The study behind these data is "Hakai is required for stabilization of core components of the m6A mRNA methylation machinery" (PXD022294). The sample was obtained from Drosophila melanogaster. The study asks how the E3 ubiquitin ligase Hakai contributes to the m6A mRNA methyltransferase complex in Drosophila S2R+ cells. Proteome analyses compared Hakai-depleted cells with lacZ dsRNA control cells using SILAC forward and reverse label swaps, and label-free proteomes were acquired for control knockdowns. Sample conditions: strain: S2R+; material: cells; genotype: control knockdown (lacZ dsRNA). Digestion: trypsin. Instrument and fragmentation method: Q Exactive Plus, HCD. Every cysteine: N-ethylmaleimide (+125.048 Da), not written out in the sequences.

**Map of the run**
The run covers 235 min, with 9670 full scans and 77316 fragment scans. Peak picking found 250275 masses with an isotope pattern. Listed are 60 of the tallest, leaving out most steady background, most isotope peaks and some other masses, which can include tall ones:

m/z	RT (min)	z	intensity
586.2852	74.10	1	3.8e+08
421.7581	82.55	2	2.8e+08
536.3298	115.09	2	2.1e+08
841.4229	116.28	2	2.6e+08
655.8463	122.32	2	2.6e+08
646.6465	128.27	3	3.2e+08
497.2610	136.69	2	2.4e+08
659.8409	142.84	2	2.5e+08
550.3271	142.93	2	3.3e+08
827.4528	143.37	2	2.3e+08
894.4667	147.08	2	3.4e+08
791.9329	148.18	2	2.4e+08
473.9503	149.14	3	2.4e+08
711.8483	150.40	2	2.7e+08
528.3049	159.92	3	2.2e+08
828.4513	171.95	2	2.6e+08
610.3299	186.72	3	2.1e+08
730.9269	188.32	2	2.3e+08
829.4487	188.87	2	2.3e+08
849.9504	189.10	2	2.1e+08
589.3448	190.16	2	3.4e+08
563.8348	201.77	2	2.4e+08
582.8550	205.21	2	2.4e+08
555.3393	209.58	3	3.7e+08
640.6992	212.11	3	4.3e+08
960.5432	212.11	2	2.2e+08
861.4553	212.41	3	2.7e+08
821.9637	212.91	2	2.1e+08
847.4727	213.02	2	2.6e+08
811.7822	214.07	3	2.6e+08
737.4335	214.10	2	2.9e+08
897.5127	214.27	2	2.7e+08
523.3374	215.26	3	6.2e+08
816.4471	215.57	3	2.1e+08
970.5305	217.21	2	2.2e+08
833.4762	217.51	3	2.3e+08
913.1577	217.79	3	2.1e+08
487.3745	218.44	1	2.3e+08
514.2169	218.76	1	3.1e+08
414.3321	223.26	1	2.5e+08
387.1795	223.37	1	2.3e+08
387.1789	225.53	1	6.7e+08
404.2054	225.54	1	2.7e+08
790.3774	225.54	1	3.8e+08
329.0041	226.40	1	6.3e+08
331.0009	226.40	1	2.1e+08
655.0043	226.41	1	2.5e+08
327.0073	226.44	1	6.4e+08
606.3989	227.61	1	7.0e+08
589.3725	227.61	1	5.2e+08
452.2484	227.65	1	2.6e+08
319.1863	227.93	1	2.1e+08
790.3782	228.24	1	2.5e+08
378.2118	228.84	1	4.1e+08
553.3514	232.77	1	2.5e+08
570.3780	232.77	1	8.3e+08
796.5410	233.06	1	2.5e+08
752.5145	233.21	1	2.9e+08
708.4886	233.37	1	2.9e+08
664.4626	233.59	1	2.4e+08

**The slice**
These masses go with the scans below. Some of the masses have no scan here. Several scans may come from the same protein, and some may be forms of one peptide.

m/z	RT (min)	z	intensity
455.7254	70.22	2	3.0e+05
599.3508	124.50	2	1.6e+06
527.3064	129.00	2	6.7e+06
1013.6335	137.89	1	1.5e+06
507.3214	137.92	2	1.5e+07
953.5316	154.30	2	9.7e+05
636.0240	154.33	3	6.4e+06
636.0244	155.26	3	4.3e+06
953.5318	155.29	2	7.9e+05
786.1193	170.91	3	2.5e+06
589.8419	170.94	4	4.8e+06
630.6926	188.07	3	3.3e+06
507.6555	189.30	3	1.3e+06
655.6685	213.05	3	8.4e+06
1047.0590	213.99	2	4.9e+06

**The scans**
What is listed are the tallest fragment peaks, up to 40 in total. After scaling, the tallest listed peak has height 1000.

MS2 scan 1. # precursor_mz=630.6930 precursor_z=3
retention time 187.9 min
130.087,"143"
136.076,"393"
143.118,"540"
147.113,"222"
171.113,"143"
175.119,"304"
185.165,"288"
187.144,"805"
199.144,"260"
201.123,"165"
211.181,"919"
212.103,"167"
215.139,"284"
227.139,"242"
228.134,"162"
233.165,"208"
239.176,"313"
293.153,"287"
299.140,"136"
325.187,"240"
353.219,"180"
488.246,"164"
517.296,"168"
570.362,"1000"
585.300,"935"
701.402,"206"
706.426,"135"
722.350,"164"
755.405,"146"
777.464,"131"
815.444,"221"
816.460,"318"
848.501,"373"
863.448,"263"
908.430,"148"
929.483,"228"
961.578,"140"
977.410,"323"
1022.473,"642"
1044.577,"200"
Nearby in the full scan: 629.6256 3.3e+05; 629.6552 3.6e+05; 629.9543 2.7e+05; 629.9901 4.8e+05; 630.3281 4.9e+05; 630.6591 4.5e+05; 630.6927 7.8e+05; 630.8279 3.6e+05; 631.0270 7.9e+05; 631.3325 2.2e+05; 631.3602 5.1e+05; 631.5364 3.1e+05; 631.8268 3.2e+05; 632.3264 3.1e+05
Putative peptide: GLTALHIAALNNMPNLVK, probability 99%
Source protein: Uncharacterized protein, isoform C (BEST:GM10035, Q7PLP5)
Matched peaks:
570.362  y5
143.118  a2
848.501  b9
325.187  b4-H2O
929.483  y8
147.113  y1
815.444  y7
701.402  y6
130.087  y1-NH3
171.113  b2
961.578  b10
706.426  b7
777.464  b8

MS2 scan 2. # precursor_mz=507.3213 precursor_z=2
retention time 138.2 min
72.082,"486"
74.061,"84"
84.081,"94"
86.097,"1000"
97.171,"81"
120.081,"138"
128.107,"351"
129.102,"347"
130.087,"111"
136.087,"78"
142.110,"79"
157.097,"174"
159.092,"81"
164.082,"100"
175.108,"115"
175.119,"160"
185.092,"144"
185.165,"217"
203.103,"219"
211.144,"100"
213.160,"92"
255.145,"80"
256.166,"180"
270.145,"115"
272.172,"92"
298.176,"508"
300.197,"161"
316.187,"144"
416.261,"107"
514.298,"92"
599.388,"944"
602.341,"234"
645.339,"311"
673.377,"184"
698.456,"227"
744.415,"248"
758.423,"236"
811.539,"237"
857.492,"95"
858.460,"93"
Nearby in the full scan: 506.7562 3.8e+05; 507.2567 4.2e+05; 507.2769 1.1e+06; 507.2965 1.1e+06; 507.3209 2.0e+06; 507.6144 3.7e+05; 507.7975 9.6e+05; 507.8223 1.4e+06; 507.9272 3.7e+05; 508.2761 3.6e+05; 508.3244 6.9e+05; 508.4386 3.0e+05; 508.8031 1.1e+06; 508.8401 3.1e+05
Putative peptide: TTLVPTLIR, probability 98%
Source protein: Uncharacterized protein, isoform C (BEST:GM10035, Q7PLP5)
Matched peaks:
86.097  imm(L/I)
599.388  y5
298.176  b3-H2O
72.082  imm(V)
811.539  y7
698.456  y6
203.103  b2
185.165  LV-CO internal
300.197  y5^2+
175.119  y1
316.187  b3
185.092  b2-H2O
175.108  a2
213.160  LV internal
74.061  a1

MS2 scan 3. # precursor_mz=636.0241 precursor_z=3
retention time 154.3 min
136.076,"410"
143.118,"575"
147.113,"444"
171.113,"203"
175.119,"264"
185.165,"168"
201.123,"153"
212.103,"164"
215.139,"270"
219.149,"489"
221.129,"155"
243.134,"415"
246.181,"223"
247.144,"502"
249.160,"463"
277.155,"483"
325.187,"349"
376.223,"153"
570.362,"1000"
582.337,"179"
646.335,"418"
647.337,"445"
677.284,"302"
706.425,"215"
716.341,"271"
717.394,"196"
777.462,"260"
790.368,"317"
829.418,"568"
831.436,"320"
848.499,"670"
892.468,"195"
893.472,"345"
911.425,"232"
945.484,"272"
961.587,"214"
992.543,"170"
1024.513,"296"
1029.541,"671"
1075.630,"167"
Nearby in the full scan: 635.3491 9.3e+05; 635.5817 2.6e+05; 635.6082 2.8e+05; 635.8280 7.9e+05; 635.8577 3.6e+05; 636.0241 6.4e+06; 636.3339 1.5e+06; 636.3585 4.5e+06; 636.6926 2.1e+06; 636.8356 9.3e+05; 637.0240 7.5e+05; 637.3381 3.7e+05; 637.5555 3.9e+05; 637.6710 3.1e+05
Against scan 1, the neutral mass is about 15.99 Da heavier. Shared peaks include scan 1's b2, b7, b8, b9, b10, y1 and y5. Shifted by that mass: that scan's y6 to 717.394, y7 to 831.436, y8 to 945.484.
Putative peptide: GLTALHIAALNNM[Oxidation]PNLVK, probability 99%
Source protein: Uncharacterized protein, isoform C (BEST:GM10035, Q7PLP5)
Matched peaks:
570.362  y5
848.499  b9
143.118  a2
147.113  y1
325.187  b4-H2O
831.436  y7
945.484  y8
777.462  b8
246.181  y2
706.425  b7
961.587  b10
171.113  b2
717.394  y6
1075.630  b11

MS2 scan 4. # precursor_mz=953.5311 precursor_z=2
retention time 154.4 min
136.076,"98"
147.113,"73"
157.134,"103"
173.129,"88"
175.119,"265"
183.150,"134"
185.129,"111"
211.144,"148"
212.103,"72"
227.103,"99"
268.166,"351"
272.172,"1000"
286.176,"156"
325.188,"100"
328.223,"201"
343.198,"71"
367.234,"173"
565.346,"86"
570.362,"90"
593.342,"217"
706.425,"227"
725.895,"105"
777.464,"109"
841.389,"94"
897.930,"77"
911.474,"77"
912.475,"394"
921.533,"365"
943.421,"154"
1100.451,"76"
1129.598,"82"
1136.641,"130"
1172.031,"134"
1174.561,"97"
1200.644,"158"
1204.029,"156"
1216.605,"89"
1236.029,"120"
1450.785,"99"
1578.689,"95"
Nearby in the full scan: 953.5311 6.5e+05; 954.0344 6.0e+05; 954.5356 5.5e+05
The same neutral mass as scan 3, in a different charge state and at about the same time. Recurring here: scan 3's b7, b8, y1 and y5.
Putative peptide: GLTALHIAALNNM[Oxidation]PNLVK, probability 90%
Source protein: Uncharacterized protein, isoform C (BEST:GM10035, Q7PLP5)
Matched peaks:
921.533  precursor-CH4SO^2+
268.166  LTA-H2O internal
706.425  b7
593.342  b6
1200.644  y11
286.176  LTA internal
1136.641  y11-CH4SO
777.464  b8
725.895  y13^2+
325.188  b4-H2O
1450.785  y13
570.362  y5
565.346  a6
1129.598  y10
147.113  y1
343.198  b4

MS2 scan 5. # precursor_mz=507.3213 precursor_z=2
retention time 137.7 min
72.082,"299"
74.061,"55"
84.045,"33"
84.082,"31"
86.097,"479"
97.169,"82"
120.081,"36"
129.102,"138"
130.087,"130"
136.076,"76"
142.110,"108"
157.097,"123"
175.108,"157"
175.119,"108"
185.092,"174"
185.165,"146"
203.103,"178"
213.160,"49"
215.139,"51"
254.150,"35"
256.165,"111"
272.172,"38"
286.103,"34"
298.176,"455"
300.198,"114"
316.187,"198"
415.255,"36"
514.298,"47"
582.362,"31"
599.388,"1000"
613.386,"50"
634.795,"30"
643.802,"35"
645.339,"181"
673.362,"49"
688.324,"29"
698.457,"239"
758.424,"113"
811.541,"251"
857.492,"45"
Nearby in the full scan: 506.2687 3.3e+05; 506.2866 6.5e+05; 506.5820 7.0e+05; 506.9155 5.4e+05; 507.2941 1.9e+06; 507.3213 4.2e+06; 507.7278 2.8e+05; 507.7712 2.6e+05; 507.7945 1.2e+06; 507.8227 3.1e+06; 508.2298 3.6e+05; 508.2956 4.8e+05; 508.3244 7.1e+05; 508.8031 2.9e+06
The same precursor as scan 2 and at about the same time. Shared peaks include that scan's b2, b3, y1, y5, y5^2+, y6 and y7.
Putative peptide: TTLVPTLIR, probability 99%
Source protein: Uncharacterized protein, isoform C (BEST:GM10035, Q7PLP5)
Matched peaks:
599.388  y5
86.097  imm(L/I)
298.176  b3-H2O
72.082  imm(V)
811.541  y7
698.457  y6
316.187  b3
203.103  b2
185.092  b2-H2O
175.108  a2
185.165  LV-CO internal
300.198  y5^2+
175.119  y1
74.061  a1
215.139  TL internal
213.160  LV internal
415.255  b4
582.362  y5-NH3

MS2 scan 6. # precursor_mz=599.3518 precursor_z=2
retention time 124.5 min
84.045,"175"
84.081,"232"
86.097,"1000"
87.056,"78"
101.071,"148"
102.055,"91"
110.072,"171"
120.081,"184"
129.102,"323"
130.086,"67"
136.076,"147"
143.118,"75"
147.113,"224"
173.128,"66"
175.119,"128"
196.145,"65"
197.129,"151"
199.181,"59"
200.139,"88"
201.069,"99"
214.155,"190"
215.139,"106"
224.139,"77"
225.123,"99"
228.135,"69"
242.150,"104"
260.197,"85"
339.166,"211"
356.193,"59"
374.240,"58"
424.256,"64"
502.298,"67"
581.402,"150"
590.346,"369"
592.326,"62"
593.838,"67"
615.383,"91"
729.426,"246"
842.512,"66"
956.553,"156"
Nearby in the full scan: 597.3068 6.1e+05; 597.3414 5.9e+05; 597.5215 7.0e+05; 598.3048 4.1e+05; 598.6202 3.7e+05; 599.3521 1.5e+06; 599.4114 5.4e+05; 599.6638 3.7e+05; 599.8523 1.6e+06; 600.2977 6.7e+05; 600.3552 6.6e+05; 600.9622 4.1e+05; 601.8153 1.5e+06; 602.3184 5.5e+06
Putative peptide: QLNINIQNIK, probability 99%
Source protein: Uncharacterized protein, isoform C (BEST:GM10035, Q7PLP5)
Matched peaks:
86.097  imm(L/I)
590.346  precursor-H2O^2+
129.102  y1-H2O
729.426  y6
84.081  imm(K-NH3)
147.113  y1
339.166  b3-NH3
214.155  a2
84.045  imm(Q-NH3)
956.553  y8
101.071  a1
242.150  b2
225.123  b2-NH3
615.383  y5
200.139  LN-CO internal
260.197  y2
87.056  imm(N)
224.139  b2-H2O
228.135  LN internal
502.298  y4
130.086  y1-NH3
842.512  y7
356.193  b3
374.240  y3

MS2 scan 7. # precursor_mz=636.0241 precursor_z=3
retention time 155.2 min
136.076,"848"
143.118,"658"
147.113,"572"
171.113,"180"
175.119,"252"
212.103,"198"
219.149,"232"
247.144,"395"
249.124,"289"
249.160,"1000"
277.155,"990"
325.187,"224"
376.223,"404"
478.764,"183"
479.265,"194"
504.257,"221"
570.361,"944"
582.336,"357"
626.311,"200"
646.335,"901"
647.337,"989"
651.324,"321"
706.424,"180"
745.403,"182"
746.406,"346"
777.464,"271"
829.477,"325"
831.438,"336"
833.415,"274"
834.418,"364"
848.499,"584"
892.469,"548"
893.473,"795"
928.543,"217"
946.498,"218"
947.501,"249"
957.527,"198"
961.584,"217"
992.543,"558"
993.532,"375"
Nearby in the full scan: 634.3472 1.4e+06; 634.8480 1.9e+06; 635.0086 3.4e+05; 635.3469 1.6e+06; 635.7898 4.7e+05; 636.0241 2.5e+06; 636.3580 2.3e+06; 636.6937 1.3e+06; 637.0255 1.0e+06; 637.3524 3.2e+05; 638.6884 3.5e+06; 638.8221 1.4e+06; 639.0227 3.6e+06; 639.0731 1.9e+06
Same precursor as scan 3. Shared peaks include that scan's b2, b7, b8, b9, b10, y1, y5 and y7.
Putative peptide: GLTALHIAALNNM[Oxidation]PNLVK, probability 90%
Source protein: Uncharacterized protein, isoform C (BEST:GM10035, Q7PLP5)
Matched peaks:
570.361  y5
143.118  a2
848.499  b9
147.113  y1
831.438  y7
777.464  b8
325.187  b4-H2O
961.584  b10
171.113  b2
706.424  b7

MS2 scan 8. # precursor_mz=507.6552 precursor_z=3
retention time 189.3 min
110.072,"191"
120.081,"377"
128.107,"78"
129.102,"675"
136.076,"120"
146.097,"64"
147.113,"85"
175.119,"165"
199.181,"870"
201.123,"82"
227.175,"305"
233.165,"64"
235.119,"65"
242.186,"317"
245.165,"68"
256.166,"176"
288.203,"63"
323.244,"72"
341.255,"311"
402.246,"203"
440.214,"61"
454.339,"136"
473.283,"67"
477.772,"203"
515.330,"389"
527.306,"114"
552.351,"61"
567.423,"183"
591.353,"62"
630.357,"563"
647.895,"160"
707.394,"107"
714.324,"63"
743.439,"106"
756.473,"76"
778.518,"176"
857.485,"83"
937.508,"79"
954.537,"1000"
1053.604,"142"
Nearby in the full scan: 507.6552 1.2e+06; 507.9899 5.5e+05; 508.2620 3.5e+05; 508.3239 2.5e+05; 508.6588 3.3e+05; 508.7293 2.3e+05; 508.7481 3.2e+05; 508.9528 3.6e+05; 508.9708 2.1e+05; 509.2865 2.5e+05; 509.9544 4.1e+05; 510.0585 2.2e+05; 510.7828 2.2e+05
Putative peptide: LLLKVPNIDINLR, probability 99%
Source protein: Uncharacterized protein, isoform C (BEST:GM10035, Q7PLP5)
Matched peaks:
954.537  y8
199.181  a2
630.357  y5
515.330  y4
242.186  LK internal
341.255  LKV internal
227.175  b2
402.246  y3
477.772  y8^2+
567.423  b5
778.518  b7
175.119  y1
647.895  y11^2+
1053.604  y9
454.339  LLKV internal
527.306  y9^2+
743.439  y6
857.485  y7
937.508  y8-NH3
288.203  y2
591.353  y10^2+
440.214  PNID internal

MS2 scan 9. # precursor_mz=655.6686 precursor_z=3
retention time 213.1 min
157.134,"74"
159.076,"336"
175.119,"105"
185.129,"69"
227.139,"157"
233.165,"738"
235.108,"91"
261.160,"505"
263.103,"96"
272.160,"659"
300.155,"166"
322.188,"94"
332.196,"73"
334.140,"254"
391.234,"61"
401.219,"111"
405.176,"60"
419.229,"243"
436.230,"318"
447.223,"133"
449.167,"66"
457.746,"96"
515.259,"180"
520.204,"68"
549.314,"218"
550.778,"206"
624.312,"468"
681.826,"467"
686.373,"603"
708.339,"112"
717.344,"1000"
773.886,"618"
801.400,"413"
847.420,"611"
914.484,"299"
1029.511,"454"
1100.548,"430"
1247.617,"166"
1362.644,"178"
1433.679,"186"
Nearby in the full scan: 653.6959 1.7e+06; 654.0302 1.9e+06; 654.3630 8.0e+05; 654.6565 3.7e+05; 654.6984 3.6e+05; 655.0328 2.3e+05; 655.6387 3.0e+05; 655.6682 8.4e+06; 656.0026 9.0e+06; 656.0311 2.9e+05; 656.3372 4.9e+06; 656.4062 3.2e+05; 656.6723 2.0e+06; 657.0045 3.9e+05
Putative peptide: SAIFLADFADLDHINFR, probability 99%
Source protein: Uncharacterized protein, isoform C (BEST:GM10035, Q7PLP5)
Matched peaks:
717.344  y12^2+
233.165  IF-CO internal
272.160  b3
773.886  y13^2+
847.420  y14^2+
686.373  y5
261.160  IF internal
624.312  y10^2+
681.826  y11^2+
1029.511  y8
1100.548  y9
801.400  y6
159.076  b2
436.230  y3
914.484  y7
334.140  ADF internal
419.229  b4
549.314  y4
550.778  y9^2+
1433.679  y12
515.259  y8^2+
1362.644  y11
1247.617  y10
300.155  LAD internal
447.223  FLAD internal
708.339  y12-H2O^2+
401.219  b4-H2O
175.119  y1
457.746  y7^2+
263.103  DF internal
322.188  y2
235.108  DF-CO internal
157.134  AI-CO internal
332.196  AIF internal
185.129  AI internal
449.167  DFAD internal
391.234  a4
405.176  ADFA internal

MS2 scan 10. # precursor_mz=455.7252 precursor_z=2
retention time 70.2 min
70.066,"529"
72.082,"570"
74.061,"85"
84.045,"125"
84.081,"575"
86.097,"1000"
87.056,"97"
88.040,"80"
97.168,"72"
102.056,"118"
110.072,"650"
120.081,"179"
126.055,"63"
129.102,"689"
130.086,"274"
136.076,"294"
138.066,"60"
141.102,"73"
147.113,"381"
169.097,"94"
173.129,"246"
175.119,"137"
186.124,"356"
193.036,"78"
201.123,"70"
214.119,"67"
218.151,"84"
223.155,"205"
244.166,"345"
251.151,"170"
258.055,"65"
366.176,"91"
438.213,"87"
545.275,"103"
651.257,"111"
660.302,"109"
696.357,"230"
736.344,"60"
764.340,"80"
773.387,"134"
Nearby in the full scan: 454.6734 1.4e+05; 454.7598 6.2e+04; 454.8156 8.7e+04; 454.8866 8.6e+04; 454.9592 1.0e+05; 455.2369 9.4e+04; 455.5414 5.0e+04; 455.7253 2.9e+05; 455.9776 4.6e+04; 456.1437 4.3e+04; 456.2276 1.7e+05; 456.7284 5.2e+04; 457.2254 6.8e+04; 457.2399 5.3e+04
Putative peptide: HIDCGLK, probability 99%
Source protein: Uncharacterized protein, isoform C (BEST:GM10035, Q7PLP5)
Matched peaks:
86.097  imm(L/I)
129.102  y1-H2O
110.072  imm(H)
84.081  imm(K-NH3)
147.113  y1
130.086  y1-NH3
223.155  a2
251.151  b2
773.387  y6
651.257  b5
660.302  y5
545.275  y4
366.176  b3
88.040  imm(D)
764.340  b6
736.344  a6

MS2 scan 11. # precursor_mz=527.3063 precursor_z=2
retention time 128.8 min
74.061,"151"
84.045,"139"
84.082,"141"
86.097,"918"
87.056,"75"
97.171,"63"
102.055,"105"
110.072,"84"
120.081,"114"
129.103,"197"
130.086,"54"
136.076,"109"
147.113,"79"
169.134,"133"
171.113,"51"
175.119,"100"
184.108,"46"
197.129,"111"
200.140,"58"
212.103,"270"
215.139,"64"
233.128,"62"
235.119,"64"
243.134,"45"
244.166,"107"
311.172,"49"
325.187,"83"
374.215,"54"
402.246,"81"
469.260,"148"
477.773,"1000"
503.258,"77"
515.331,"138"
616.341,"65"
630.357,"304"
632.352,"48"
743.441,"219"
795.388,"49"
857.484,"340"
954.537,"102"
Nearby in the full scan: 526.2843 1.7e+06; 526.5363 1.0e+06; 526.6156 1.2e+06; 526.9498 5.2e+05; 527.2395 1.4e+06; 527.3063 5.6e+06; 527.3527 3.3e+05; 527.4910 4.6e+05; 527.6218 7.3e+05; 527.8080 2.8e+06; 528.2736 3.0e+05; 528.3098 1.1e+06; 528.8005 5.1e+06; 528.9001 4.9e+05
Relative to scan 8, this peptide measures about 467.35 Da lighter. Shared peaks include that scan's y1, y3, y4, y5, y6, y7, y8 and y8^2+. Shifted by that mass: scan 8's b7 to 311.172 (b3 here).
Putative peptide: VPNIDINLR, probability 99%
Source protein: Uncharacterized protein, isoform C (BEST:GM10035, Q7PLP5)
Matched peaks:
477.773  y8^2+
86.097  imm(L/I)
857.484  y7
630.357  y5
212.103  PN internal
743.441  y6
469.260  y8-NH3^2+
515.331  y4
169.134  a2
197.129  b2
954.537  y8
175.119  y1
325.187  PNI internal
402.246  y3
87.056  imm(N)
311.172  b3
184.108  PN-CO internal

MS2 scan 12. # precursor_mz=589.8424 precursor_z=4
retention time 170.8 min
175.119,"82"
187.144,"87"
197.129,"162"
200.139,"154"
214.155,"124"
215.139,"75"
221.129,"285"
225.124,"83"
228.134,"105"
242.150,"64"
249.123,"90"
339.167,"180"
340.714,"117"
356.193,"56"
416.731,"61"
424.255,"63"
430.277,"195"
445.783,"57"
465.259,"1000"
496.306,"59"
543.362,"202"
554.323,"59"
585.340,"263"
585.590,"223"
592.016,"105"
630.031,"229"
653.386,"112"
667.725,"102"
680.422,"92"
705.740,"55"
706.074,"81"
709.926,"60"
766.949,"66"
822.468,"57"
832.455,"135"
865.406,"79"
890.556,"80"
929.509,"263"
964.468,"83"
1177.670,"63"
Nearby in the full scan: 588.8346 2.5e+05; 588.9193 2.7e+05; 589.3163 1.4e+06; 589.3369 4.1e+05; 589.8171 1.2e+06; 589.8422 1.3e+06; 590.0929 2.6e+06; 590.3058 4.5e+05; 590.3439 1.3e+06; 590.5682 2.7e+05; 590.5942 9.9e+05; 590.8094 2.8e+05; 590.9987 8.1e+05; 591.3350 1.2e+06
Putative peptide: QLNINIQNIKGETPLHIAIAR, probability 99%
Source protein: Uncharacterized protein, isoform C (BEST:GM10035, Q7PLP5)
Matched peaks:
585.340  precursor-H2O^4+
630.031  y17^3+
585.590  precursor-NH3^4+
543.362  y5
430.277  y4
339.167  b3-NH3
200.139  LN-CO internal
214.155  a2
340.714  y6^2+
653.386  y12^2+
228.134  LN internal
592.016  y16^3+
667.725  y18^3+
680.422  y6
225.124  b2-NH3
175.119  y1
706.074  y19^3+ isotope
890.556  y8
766.949  y14^2+
242.150  b2
1177.670  y11
709.926  y13^2+
496.306  y9^2+
554.323  y15^3+
445.783  y8^2+
822.468  y15-NH3^2+
356.193  b3
705.740  y19^3+

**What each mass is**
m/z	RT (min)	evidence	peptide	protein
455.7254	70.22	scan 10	HIDCGLK	Uncharacterized protein, isoform C (Q7PLP5)
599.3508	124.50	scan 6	QLNINIQNIK	Uncharacterized protein, isoform C (Q7PLP5)
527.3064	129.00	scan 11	VPNIDINLR	Uncharacterized protein, isoform C (Q7PLP5)
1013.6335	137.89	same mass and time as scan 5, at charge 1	TTLVPTLIR	Uncharacterized protein, isoform C (Q7PLP5)
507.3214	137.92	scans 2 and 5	TTLVPTLIR	Uncharacterized protein, isoform C (Q7PLP5)
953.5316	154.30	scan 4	GLTALHIAALNNM[Oxidation]PNLVK	Uncharacterized protein, isoform C (Q7PLP5)
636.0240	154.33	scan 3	GLTALHIAALNNM[Oxidation]PNLVK	Uncharacterized protein, isoform C (Q7PLP5)
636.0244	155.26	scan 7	GLTALHIAALNNM[Oxidation]PNLVK	Uncharacterized protein, isoform C (Q7PLP5)
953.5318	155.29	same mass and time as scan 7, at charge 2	GLTALHIAALNNM[Oxidation]PNLVK	Uncharacterized protein, isoform C (Q7PLP5)
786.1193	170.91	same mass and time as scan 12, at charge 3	QLNINIQNIKGETPLHIAIAR	Uncharacterized protein, isoform C (Q7PLP5)
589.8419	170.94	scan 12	QLNINIQNIKGETPLHIAIAR	Uncharacterized protein, isoform C (Q7PLP5)
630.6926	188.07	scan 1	GLTALHIAALNNMPNLVK	Uncharacterized protein, isoform C (Q7PLP5)
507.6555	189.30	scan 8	LLLKVPNIDINLR	Uncharacterized protein, isoform C (Q7PLP5)
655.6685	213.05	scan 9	SAIFLADFADLDHINFR	Uncharacterized protein, isoform C (Q7PLP5)
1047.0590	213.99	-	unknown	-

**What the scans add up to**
- Scans 1, 2, 3, 4, 5, 6, 7, 8, 9, 10, 11 and 12: 8 peptides of Uncharacterized protein, isoform C (BEST:GM10035, Q7PLP5). These scans cover residues 355-375, 383-395, 452-486, 499-505 and 555-563 of its 1124 residues.